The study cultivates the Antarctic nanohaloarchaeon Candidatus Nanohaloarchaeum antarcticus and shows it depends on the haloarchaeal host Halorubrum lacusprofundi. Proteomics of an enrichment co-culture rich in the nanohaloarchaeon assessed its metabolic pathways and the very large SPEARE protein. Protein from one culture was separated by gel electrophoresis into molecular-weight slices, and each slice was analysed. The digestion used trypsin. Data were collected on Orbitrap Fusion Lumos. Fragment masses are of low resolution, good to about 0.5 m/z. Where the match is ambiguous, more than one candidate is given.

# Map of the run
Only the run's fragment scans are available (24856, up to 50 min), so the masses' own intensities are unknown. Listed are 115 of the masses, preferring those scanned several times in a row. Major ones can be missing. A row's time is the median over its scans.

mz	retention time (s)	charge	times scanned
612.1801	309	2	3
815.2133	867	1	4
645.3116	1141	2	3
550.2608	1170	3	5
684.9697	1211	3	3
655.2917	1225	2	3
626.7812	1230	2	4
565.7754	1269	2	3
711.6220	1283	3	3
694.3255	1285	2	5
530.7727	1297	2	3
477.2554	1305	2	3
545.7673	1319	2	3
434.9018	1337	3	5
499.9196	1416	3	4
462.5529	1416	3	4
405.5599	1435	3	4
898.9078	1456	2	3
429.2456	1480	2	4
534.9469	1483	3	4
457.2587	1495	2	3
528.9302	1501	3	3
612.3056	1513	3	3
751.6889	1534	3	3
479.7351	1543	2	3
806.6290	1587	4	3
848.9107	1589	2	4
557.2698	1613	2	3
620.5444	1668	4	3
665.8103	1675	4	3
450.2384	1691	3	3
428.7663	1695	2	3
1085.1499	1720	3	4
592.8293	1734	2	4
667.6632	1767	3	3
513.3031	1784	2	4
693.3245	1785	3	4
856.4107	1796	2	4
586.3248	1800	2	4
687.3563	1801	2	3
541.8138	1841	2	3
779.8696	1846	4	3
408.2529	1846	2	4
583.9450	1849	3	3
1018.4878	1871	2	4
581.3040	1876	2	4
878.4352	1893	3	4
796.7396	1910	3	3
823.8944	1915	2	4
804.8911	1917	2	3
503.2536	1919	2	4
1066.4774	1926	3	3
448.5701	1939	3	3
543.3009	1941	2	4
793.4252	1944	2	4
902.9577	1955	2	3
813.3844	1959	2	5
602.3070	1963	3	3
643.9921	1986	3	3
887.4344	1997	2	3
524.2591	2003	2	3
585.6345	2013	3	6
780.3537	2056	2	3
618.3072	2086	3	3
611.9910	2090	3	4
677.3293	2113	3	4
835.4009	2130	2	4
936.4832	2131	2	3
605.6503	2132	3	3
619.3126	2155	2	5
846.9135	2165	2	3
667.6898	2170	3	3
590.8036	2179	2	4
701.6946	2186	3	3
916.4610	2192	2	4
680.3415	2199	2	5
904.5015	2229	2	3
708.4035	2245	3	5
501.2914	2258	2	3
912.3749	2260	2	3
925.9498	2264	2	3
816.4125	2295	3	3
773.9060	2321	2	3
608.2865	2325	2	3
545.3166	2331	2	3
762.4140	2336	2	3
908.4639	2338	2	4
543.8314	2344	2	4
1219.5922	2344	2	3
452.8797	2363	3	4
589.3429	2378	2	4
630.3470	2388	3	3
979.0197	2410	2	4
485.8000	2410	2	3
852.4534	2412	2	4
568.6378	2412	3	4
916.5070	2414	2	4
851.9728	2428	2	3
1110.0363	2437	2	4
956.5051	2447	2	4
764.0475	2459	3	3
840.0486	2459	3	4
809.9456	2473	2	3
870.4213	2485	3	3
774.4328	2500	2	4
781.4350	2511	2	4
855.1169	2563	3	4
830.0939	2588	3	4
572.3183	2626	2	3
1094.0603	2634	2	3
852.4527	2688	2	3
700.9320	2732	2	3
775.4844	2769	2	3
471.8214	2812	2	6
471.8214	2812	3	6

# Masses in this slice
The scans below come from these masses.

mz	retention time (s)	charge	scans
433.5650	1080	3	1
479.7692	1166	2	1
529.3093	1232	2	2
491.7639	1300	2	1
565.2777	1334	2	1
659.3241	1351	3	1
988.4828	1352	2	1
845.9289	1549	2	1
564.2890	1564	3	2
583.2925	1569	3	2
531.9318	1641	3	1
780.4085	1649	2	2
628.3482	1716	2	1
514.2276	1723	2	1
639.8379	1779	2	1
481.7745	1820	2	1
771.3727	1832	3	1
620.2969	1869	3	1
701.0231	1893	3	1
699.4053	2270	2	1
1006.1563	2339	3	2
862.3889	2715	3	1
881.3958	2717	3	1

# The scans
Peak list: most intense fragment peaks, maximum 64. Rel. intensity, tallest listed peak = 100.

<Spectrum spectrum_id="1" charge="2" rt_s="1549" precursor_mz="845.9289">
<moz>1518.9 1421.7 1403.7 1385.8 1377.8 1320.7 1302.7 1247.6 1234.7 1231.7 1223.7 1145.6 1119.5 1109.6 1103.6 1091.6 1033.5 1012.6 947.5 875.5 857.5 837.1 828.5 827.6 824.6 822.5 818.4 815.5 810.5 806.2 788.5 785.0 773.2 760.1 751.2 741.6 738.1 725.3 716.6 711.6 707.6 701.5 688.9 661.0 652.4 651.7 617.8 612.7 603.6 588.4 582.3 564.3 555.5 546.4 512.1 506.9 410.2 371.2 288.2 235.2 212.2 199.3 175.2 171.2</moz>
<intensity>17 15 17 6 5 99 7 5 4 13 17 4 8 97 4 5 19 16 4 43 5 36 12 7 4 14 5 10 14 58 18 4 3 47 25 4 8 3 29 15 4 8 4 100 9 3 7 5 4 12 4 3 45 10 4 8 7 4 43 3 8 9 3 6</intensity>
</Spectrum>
Fragment matches:
661.0 y13^2
1320.7 y13
1109.6 y11
760.1 y15^2
555.5 y11^2
875.5 y9
288.2 y2
837.1 parent-H2O^2
751.2 y15-H2O^2
788.5 y8
1223.7 y12
1403.7 b15
1518.9 y15
1012.6 y10
711.6 y14^2
1421.7 y14
810.5 y16^2
1231.7 b13
588.4 y6
546.4 y11-H2O^2
701.5 y7
506.9 y10^2
1302.7 y13-H2O
1385.8 b15-H2O
857.5 y9-H2O
1091.6 y11-H2O
1103.6 b11
371.2 b4
582.3 b6
175.2 y1
564.3 b6-H2O
Rank 1: ATPTPNPHSSLGAGDLR
Confidence in the match: very high

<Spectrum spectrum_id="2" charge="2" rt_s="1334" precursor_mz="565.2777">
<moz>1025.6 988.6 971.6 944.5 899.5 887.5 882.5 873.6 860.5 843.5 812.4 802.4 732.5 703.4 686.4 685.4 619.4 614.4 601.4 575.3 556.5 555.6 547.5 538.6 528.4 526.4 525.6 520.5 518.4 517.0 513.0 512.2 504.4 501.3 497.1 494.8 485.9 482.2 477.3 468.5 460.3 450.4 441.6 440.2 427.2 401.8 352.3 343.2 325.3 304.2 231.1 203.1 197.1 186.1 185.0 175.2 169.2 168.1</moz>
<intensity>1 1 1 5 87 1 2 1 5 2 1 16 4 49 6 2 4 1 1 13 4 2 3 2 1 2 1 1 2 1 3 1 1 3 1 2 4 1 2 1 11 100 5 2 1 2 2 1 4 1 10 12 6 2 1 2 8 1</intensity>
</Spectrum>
Fragment matches:
450.4 y8^2
899.5 y8
703.4 y6
802.4 y7
575.3 y5
203.1 a2
460.3 y4
231.1 b2
686.4 y6-NH3
556.5 parent-H2O^2
Rank 1: TEPVQDGVER
Confidence in the match: very high

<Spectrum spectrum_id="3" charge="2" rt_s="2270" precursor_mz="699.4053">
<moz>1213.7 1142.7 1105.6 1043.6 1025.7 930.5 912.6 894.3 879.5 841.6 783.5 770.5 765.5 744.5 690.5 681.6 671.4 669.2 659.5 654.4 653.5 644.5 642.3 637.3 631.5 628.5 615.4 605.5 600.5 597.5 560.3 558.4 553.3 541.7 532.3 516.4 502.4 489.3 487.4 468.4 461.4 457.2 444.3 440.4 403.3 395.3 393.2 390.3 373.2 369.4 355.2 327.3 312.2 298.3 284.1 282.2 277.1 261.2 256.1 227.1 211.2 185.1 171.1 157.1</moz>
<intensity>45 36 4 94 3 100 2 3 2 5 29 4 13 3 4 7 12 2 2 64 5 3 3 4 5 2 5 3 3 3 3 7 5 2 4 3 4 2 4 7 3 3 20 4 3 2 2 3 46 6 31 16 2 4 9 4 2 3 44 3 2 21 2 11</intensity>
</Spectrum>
Fragment matches:
930.5 y8
1043.6 y9
654.4 y6
373.2 y3
1213.7 y11
256.1 b3
1142.7 y10
355.2 b4
783.5 y7
185.1 b2
444.3 y4
327.3 a4
765.5 y7-H2O
157.1 a2
468.4 b5
841.6 b8
615.4 b6
637.3 y6-NH3
440.4 a5
690.5 parent-H2O^2
597.5 b6-H2O
1025.7 b10
744.5 b7
912.6 y8-H2O
Rank 1: AIAVLFEPIAPEK
Confidence in the match: very high

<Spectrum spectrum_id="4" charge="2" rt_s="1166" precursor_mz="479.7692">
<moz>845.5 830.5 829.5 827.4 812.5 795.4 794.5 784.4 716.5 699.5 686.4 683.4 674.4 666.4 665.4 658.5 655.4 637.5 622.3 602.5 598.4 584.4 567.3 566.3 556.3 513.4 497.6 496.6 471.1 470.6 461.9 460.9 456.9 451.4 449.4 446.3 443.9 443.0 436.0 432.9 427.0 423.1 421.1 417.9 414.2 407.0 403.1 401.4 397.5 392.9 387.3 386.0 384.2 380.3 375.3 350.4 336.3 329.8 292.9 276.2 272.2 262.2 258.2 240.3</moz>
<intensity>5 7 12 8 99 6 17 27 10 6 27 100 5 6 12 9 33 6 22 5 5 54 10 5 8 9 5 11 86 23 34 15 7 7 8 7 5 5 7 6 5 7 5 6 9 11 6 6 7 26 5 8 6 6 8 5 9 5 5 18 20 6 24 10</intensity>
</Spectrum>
Fragment matches:
683.4 b6
812.5 b7
471.1 parent-H2O^2
584.4 b5
258.2 y2-H2O
276.2 y2
794.5 b7-H2O
665.4 b6-H2O
407.0 b7^2 or y7-H2O^2
567.3 b5-NH3
414.2 b3
513.4 b4
375.3 y3
446.3 y4
674.4 y6
566.3 b5-H2O
Rank 1: QREVAVEK
Confidence in the match: high

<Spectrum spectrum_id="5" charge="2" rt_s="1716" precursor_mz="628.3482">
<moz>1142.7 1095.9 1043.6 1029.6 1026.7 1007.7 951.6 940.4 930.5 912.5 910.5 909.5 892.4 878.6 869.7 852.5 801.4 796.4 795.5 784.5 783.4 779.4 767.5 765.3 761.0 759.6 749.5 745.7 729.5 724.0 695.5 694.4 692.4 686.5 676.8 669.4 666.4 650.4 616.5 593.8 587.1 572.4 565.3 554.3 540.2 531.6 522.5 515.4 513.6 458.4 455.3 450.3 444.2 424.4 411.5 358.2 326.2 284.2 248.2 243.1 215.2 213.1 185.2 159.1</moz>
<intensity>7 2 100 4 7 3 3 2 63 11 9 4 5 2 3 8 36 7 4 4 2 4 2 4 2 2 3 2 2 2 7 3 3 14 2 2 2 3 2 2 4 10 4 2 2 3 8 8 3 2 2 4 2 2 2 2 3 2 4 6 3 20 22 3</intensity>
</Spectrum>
Fragment matches:
1043.6 y10
930.5 y9
801.4 y8
185.2 a2
213.1 b2
686.5 y7
912.5 y9-H2O
572.4 y6
515.4 y5
1142.7 y11
248.2 y2
784.5 y8-NH3
326.2 b3
666.4 b6-H2O
455.3 b4
783.4 y8-H2O
Rank 1: LVIEDNGPGITK
Confidence in the match: very high

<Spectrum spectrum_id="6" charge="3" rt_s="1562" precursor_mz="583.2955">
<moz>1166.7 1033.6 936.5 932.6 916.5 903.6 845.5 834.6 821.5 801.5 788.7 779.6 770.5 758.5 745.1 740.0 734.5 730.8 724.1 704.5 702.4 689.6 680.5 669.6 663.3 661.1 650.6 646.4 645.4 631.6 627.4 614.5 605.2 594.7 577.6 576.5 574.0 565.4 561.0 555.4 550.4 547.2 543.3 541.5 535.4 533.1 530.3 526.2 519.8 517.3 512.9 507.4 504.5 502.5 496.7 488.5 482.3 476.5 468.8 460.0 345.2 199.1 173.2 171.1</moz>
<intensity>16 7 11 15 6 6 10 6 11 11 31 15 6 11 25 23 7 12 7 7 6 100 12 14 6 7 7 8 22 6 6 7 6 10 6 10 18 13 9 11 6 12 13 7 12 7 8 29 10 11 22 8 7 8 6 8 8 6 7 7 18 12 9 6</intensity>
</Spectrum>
Fragment matches: nothing assigned
Rank 1: no peptide assigned

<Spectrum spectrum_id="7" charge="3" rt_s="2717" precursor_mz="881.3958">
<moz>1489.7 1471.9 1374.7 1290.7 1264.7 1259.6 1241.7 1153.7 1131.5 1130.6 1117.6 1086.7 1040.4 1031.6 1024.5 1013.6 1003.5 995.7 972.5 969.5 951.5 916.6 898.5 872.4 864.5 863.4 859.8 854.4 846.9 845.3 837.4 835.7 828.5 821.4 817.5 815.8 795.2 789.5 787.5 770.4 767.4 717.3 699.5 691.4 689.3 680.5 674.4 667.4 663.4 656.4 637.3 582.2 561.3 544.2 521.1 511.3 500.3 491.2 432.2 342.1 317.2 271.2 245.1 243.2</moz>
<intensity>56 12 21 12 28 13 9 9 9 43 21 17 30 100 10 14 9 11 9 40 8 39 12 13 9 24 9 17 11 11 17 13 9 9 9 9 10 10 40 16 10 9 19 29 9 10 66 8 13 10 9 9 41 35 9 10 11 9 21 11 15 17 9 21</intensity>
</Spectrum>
Fragment matches:
1031.6 y9
674.4 y6
1489.7 y13
1130.6 y10
561.3 y5
787.5 y7
969.5 b8
916.6 y8
544.2 b5
1040.4 b9
691.4 b6
1374.7 y12
243.2 a2
432.2 y4
854.4 b7
837.4 y15^2 or b7-NH3
271.2 b2
317.2 y3
1013.6 y9-H2O
1259.6 y11
898.5 y8-H2O
342.1 b3
828.5 y15-H2O^2
1241.7 y11-H2O
1153.7 b10
1131.5 y10 13C
Rank 1: (+57.02)-NVASDFYDALDDEVDELLEDAAR
Confidence in the match: moderate

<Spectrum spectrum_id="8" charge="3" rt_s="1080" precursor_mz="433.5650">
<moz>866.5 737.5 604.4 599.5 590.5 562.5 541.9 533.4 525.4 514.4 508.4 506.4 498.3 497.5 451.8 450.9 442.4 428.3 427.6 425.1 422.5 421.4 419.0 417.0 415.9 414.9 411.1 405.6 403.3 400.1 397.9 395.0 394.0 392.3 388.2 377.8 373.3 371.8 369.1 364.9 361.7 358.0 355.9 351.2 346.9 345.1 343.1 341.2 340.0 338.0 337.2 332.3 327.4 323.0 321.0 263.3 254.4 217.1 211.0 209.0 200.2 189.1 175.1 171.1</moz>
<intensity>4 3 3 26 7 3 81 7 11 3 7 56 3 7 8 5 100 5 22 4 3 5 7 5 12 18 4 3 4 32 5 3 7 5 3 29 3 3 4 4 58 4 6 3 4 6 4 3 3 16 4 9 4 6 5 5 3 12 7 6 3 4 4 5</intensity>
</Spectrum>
Fragment matches:
442.4 y7^2
541.9 y9^2
361.7 y9^3
506.4 y8^2
400.1 y10^3
377.8 y6^2
599.5 y10^2
338.0 y8^3
217.1 b2
525.4 y4
189.1 a2
175.1 y1
Rank 1: TDAKETQPPRR
Confidence in the match: very high

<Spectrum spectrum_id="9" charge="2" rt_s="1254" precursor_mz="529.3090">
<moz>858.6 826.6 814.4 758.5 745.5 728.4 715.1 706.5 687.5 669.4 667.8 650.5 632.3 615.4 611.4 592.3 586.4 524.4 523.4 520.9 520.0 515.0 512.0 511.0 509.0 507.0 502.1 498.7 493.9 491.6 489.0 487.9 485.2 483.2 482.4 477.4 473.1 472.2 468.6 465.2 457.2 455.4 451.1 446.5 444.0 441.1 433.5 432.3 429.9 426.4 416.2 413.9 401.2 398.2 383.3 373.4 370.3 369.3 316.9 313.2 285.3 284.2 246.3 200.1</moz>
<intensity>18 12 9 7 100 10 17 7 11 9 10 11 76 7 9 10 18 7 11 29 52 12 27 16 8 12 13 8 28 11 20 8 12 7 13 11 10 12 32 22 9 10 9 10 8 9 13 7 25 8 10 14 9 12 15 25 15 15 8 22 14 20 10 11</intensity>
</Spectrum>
Fragment matches:
745.5 y7
632.3 y6
520.0 parent-H2O^2
373.4 y7^2
313.2 b4
858.6 y8
826.6 b9
200.1 b3
316.9 y6^2
426.4 b5
615.4 y6-NH3
Rank 1: AGAIITNKGGR
Confidence in the match: very high

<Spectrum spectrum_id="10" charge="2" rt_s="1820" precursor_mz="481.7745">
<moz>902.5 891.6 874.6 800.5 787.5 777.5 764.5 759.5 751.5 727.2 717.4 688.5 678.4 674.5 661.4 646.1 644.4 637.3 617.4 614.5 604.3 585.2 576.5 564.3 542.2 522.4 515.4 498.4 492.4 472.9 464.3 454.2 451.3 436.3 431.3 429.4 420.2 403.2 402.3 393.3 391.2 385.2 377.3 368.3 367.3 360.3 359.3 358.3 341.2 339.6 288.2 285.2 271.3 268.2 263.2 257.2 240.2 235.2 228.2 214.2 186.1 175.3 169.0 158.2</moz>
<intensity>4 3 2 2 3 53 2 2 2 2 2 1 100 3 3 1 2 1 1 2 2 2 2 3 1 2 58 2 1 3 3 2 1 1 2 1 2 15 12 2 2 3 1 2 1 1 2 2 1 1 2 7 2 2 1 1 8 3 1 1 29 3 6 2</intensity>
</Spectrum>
Fragment matches:
678.4 y5
515.4 y4
777.5 y6
186.1 b2
402.3 y3
285.2 b3
169.0 b2-NH3
661.4 y5-NH3
175.3 y1
385.2 y3-NH3
472.9 parent-H2O^2
891.6 y7
268.2 b3-NH3
288.2 y2
Rank 1: ANVYLNLR
Confidence in the match: very high

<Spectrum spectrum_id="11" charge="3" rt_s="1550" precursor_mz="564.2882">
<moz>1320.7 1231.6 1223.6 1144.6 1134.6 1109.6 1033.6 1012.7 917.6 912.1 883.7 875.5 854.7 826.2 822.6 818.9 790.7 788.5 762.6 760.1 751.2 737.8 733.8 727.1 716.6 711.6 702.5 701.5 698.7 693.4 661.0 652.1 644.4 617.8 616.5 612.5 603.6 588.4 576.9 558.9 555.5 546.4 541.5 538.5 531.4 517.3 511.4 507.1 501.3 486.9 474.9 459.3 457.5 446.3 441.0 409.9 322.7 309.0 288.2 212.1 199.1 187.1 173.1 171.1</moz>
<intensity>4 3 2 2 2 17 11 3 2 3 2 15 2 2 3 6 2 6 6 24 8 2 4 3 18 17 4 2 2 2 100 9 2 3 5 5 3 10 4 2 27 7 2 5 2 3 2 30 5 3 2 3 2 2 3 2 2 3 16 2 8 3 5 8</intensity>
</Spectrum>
Same neutral mass as scan 1, in a different charge state and at about the same time. Recurring here: scan 1's y10, y11, y11^2, y12, y13, y13^2, y14^2 and y15^2.
Fragment matches:
661.0 y13^2
507.1 y10^2 or y15^3
555.5 y11^2
760.1 y15^2
1109.6 y11
711.6 y14^2
288.2 y2
875.5 y9
588.4 y6
652.1 y13-H2O^2
546.4 y11-H2O^2
788.5 y8
616.5 b13^2
612.5 y12^2
173.1 b2
1320.7 y13
1012.7 y10
486.9 b10-H2O^2
1231.6 b13
693.4 b15-H2O^2
531.4 y5
701.5 y7
1223.6 y12
Rank 1: ATPTPNPHSSLGAGDLR
Confidence in the match: very high

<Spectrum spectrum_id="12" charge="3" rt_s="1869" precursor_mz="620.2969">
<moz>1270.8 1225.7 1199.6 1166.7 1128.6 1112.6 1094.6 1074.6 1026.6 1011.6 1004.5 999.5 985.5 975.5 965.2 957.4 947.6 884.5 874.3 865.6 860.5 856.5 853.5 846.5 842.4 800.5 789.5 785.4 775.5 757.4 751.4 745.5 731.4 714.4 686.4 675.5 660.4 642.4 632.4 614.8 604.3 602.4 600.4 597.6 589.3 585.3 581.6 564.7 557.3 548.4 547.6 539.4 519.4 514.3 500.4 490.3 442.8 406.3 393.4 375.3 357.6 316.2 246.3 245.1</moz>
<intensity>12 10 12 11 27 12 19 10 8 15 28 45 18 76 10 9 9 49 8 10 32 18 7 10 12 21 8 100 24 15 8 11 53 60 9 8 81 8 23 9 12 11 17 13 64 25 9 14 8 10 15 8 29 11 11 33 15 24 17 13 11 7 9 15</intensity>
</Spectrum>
Fragment matches:
785.4 b7
660.4 y6
975.5 y9
589.3 y5
714.4 b6
731.4 y7
884.5 b8
999.5 b9
490.3 y4
860.5 y8
1128.6 b10
585.3 b5
600.4 b11^2
393.4 b7^2
442.8 b8^2
375.3 y3
1199.6 b11
500.4 b9^2
514.3 b4
1074.6 y10
686.4 a6
642.4 y6-H2O
Rank 1: RDELAEAVDEAAVDEAR
Confidence in the match: very high

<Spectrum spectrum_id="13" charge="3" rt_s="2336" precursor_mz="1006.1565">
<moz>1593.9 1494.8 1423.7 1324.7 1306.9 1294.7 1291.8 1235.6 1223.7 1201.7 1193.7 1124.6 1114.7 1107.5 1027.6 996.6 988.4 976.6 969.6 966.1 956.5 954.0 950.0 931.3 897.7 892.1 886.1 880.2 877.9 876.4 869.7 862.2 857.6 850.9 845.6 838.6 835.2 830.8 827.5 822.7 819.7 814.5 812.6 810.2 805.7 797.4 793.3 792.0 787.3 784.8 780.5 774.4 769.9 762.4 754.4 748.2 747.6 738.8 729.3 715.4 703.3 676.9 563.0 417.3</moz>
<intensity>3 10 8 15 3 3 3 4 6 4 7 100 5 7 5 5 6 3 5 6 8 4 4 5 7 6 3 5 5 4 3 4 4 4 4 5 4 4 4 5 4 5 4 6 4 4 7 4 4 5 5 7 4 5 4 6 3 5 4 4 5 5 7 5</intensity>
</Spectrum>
Fragment matches:
1124.6 y9
1324.7 y11
1494.8 b14
1423.7 y12 or b13
956.5 y7
897.7 b17^2
1107.5 y9-NH3
1193.7 b11
1223.7 y10
1027.6 y8
780.5 b7
417.3 y3
862.2 y15^2
1294.7 b12
Rank 1: STAEDYLGEKVTEAVVTVPAYFNDNQR
Confidence in the match: very high

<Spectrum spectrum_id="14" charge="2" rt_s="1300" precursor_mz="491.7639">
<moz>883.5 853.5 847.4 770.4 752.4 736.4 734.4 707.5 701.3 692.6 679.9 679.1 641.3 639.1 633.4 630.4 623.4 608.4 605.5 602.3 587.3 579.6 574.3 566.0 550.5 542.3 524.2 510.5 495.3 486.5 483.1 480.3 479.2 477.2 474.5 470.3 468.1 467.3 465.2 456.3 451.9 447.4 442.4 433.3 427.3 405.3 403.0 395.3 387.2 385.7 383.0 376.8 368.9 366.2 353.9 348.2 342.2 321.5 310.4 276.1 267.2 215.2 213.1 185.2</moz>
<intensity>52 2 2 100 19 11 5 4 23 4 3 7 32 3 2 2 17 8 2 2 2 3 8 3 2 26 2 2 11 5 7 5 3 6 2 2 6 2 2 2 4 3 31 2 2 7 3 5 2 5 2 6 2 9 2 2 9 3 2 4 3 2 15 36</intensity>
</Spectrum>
Fragment matches:
770.4 y6
883.5 y7
185.2 a2
641.3 y5
442.4 y7^2
542.3 y4
752.4 y6-H2O
623.4 y5-H2O
213.1 b2
342.2 b3
405.3 y3
385.7 y6^2
276.1 y2
707.5 b6
387.2 y3-H2O
524.2 y4-H2O
Rank 1: VLEVHEKE
Confidence in the match: very high

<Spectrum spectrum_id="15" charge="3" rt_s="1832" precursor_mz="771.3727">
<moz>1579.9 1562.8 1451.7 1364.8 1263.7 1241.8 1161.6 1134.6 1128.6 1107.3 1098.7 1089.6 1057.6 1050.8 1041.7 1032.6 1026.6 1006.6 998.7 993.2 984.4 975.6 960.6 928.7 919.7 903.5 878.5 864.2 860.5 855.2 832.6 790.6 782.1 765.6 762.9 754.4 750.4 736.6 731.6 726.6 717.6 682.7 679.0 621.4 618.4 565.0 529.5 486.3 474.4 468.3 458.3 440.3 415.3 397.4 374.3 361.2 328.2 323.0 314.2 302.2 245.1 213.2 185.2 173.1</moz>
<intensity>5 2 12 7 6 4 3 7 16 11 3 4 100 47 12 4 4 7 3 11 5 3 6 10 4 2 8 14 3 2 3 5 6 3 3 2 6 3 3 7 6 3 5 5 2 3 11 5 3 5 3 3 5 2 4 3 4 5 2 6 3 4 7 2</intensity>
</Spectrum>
Fragment matches: nothing assigned
Rank 1: none found

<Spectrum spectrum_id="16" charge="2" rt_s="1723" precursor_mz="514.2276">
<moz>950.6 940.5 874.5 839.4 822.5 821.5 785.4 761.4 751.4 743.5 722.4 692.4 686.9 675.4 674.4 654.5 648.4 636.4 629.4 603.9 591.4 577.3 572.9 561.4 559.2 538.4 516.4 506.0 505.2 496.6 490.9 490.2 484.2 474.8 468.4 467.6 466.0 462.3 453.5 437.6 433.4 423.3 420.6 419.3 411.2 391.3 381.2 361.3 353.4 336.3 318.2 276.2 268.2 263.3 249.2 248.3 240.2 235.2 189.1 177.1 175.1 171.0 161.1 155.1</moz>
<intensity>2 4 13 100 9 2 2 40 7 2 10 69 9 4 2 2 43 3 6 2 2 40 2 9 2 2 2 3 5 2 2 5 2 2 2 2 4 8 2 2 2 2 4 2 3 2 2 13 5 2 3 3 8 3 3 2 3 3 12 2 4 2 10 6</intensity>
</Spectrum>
Fragment matches:
839.4 y6
692.4 y5
577.3 y4
361.3 y2
189.1 b2
161.1 a2
490.2 y3
940.5 y7
175.1 y1
675.4 y5-NH3
318.2 b3-H2O
171.0 b2-H2O
821.5 y6-H2O
433.4 b4-H2O
559.2 y4-H2O
336.3 b3
Rank 1: STFDSEWR
Confidence in the match: very high

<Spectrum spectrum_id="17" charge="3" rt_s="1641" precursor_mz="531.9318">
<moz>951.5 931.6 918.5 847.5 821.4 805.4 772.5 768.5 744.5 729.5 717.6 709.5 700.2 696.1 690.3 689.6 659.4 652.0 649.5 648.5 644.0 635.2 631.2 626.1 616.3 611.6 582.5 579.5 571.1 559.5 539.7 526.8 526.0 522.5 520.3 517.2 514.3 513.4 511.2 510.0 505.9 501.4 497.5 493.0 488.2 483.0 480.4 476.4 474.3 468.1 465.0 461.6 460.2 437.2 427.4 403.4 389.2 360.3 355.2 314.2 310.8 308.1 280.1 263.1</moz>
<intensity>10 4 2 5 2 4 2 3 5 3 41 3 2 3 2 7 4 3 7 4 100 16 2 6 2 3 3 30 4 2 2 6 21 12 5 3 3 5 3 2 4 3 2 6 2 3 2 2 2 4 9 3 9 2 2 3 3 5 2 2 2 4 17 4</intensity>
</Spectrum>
Fragment matches:
644.0 y11^2
717.6 y12^2
579.5 y10^2
526.0 parent-H2O^3
280.1 a2
635.2 y11-H2O^2 or y11-NH3^2
522.5 y9^2
460.2 y4
465.0 y8^2
659.4 y6
308.1 b2
772.5 y7
437.2 b3
Rank 1: C(+57.02)FENDRLQAATIR
Confidence in the match: very high

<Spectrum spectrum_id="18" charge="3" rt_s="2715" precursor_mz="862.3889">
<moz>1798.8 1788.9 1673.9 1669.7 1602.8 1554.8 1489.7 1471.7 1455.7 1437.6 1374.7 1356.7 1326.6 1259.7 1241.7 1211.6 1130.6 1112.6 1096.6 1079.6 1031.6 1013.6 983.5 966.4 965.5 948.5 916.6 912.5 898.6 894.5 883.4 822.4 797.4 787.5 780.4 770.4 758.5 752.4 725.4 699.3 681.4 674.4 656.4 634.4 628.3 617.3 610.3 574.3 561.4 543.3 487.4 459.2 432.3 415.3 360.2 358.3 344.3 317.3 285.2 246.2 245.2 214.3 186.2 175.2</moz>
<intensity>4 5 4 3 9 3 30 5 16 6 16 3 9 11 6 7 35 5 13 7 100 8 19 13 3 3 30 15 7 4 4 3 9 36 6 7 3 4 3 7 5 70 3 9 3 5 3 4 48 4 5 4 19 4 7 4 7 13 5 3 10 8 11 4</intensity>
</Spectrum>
Fragment matches:
1031.6 y9
674.4 y6
561.4 y5
787.5 y7
1130.6 y10
1489.7 y13
916.6 y8
432.3 y4
983.5 b9
1455.7 b13
1374.7 y12
912.5 b8
317.3 y3
1096.6 b10
966.4 b9-NH3
1259.7 y11
186.2 a2
1326.6 b12
797.4 b7
634.4 b6
1602.8 y14
214.3 b2
1211.6 b11
898.6 y8-H2O
344.3 a4
770.4 y7-NH3
1079.6 b10-NH3
1241.7 y11-H2O
1437.6 b13-H2O
780.4 b7-NH3
487.4 b5
1788.9 y16
1471.7 y13-H2O
617.3 b6-NH3
1112.6 y10-H2O
285.2 b3
1798.8 b16
1673.9 y15
543.3 y5-H2O
175.2 y1
894.5 b8-H2O
415.3 y4-NH3
965.5 b9-H2O
1356.7 y12-H2O
1554.8 b14
656.4 y6-H2O
1669.7 b15
Rank 1: NVASDFYDALDDEVDELLEDAAR
Confidence in the match: very high

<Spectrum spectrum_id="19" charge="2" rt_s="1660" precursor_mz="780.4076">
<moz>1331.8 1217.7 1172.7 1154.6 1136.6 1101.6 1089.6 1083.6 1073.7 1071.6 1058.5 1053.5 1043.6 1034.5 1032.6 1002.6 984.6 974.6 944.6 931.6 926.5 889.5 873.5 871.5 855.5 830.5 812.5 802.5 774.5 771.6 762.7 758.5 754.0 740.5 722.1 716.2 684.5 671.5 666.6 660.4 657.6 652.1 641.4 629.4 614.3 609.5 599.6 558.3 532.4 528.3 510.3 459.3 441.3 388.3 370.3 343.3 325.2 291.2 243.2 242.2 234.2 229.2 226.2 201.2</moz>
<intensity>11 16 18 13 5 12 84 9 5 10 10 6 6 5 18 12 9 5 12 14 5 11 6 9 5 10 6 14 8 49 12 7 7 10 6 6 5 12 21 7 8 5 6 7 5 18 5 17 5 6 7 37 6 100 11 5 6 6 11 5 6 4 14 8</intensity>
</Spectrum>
Fragment matches:
388.3 y4
1089.6 y11
771.6 parent-H2O^2
459.3 y5
666.6 y13^2
1032.6 y10
609.5 y12^2
1172.7 b11
558.3 y6
1217.7 y12
802.5 y8
931.6 y9
1154.6 b11-H2O
1002.6 b9
1101.6 b10
671.5 y7
1331.8 y13
370.3 y4-H2O
889.5 b8
740.5 b7-H2O
1071.6 y11-H2O
1083.6 b10-H2O
871.5 b8-H2O
984.6 b9-H2O
201.2 a2
657.6 y13-H2O^2
758.5 b7
629.4 b6
510.3 b5-H2O
441.3 y5-H2O
234.2 y2
325.2 b3-H2O
291.2 y3
528.3 b5
974.6 a9
343.3 b3
1073.7 a10
229.2 b2
Rank 1: EVNKGTEMIVAPGSK
Confidence in the match: very high

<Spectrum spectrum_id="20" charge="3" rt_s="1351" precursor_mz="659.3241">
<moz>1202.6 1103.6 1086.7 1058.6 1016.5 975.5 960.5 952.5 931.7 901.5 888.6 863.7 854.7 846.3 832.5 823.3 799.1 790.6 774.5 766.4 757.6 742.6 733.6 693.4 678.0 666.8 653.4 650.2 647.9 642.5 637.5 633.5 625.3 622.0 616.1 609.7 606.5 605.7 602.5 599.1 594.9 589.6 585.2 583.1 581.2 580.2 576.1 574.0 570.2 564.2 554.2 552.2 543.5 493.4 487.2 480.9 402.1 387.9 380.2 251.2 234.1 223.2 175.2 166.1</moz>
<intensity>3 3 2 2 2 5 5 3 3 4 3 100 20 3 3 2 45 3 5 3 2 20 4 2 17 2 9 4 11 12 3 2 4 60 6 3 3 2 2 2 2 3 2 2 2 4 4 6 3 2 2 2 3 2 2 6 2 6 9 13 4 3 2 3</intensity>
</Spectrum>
Fragment matches:
863.7 y16^2
622.0 y17^3
799.1 y15^2
854.7 y16-H2O^2
742.6 y14^2
678.0 y13^2
251.2 b2
642.5 y12^2
653.4 parent-H2O^3
380.2 b3
574.0 y11^2
480.9 y9^2
387.9 y7^2
960.5 y9
774.5 y7
1202.6 b11
223.2 a2
1016.5 b9
493.4 b4
175.2 y1
693.4 b6
Rank 1: LHELEAHADADTAAEARR
Confidence in the match: very high

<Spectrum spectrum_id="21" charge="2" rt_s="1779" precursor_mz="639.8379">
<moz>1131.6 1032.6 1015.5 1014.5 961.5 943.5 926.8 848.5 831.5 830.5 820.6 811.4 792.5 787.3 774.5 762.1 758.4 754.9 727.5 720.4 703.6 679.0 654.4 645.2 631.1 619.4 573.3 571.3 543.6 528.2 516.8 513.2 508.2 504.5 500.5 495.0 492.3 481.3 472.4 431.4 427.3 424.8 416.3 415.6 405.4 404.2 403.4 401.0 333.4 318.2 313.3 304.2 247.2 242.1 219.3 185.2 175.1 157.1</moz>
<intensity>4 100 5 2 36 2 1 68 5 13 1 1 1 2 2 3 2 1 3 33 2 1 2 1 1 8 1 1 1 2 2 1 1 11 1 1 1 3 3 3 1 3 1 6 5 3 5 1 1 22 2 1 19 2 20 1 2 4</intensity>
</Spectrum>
Fragment matches:
1032.6 y9
848.5 y7
961.5 y8
720.4 y6
318.2 b3
219.3 a2
247.2 b2
830.5 y7-H2O
504.5 y4
619.4 y5
403.4 a4
1015.5 y9-NH3
405.4 y3
1131.6 y10
157.1 y1-H2O
472.4 y8-H2O^2
431.4 b4
481.3 y8^2
424.8 y7^2
175.1 y1
Rank 1: FVAIQTDVTER
Confidence in the match: very high

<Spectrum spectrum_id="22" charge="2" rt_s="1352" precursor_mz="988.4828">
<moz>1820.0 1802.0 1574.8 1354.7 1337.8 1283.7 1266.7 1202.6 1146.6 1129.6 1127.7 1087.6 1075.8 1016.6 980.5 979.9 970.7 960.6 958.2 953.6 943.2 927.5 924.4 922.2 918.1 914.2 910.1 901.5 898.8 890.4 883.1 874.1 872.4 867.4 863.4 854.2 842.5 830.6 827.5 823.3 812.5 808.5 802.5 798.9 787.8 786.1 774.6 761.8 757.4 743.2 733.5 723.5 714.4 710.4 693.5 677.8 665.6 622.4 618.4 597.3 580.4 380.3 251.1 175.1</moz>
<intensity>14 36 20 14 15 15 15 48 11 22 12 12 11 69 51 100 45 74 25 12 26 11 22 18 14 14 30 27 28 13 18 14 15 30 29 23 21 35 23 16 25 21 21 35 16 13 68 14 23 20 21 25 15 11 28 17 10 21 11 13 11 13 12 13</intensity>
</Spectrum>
Same neutral mass as scan 20, at another charge and at about the same time. Recurring here: scan 20's b9, b11, y1, y7, y9, y13^2, y15^2 and y16^2.
Fragment matches:
979.9 parent-H2O^2
960.6 y9
1016.6 b9
774.6 y7
1202.6 b11
1802.0 b17
830.6 b7
798.9 y15^2
863.4 y16^2
693.5 b6
901.5 b8
723.5 b14^2
812.5 b7-H2O
757.4 y7-NH3
1129.6 y11-NH3
622.4 b5
802.5 a7
733.5 y14-H2O^2
1574.8 b15
677.8 y13^2
1337.8 y13-NH3
1266.7 y12-NH3
1283.7 y12
872.4 y8-NH3
1354.7 y13
380.3 b3
175.1 y1
251.1 b2
1087.6 b10
1146.6 y11
Rank 1: LHELEAHADADTAAEARR
Confidence in the match: very high

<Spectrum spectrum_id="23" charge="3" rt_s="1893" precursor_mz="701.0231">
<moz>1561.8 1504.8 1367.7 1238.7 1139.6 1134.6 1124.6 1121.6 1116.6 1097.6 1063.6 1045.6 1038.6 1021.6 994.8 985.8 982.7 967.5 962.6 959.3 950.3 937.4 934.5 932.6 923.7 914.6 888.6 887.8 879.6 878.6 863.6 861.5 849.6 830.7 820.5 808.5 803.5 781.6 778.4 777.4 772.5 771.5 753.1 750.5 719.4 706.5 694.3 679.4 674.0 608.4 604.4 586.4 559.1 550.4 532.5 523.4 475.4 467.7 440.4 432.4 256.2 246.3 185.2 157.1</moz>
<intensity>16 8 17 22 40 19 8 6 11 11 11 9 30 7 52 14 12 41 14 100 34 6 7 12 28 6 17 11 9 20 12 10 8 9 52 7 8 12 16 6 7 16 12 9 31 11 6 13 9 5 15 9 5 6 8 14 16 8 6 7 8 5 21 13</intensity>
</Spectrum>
Fragment matches:
959.3 y18^2
994.8 y19^2
820.5 y7
967.5 y8
1139.6 y10
950.3 y18-H2O^2
719.4 y6
1038.6 y9
923.7 y17^2
1238.7 y11
185.2 b2
1134.6 b12
1367.7 y12
475.4 y4
1561.8 y14
604.4 y5
985.8 y19-H2O^2
523.4 b11-H2O^2 or b6-NH3
962.6 b10
157.1 a2
781.6 y14^2
753.1 y13^2
863.6 b9
706.5 a8
1116.6 b12-H2O
1063.6 b11
887.8 y16^2
1045.6 b11-H2O
586.4 y5-H2O
256.2 b3
803.5 y7-NH3
532.5 b11^2
1504.8 y13
1021.6 y9-NH3
432.4 b9^2
914.6 y17-H2O^2
1121.6 y10-H2O
246.3 y2
Rank 1: LAAANVGHEVTAFTDETQVK
Confidence in the match: very high

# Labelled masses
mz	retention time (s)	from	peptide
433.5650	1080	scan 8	TDAKETQPPRR
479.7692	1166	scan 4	QREVAVEK
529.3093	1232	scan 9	AGAIITNKGGR
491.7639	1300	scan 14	VLEVHEKE
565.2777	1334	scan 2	TEPVQDGVER
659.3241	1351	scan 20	LHELEAHADADTAAEARR
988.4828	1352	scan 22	LHELEAHADADTAAEARR
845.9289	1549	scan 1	ATPTPNPHSSLGAGDLR
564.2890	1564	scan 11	ATPTPNPHSSLGAGDLR
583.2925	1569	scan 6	no label
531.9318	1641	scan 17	C(+57.02)FENDRLQAATIR
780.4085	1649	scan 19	EVNKGTEMIVAPGSK
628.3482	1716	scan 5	LVIEDNGPGITK
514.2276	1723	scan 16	STFDSEWR
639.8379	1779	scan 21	FVAIQTDVTER
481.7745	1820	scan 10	ANVYLNLR
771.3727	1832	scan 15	no label
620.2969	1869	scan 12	RDELAEAVDEAAVDEAR
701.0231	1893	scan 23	LAAANVGHEVTAFTDETQVK
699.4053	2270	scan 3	AIAVLFEPIAPEK
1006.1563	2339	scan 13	STAEDYLGEKVTEAVVTVPAYFNDNQR
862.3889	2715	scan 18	NVASDFYDALDDEVDELLEDAAR
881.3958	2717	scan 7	(+57.02)-NVASDFYDALDDEVDELLEDAAR (uncertain)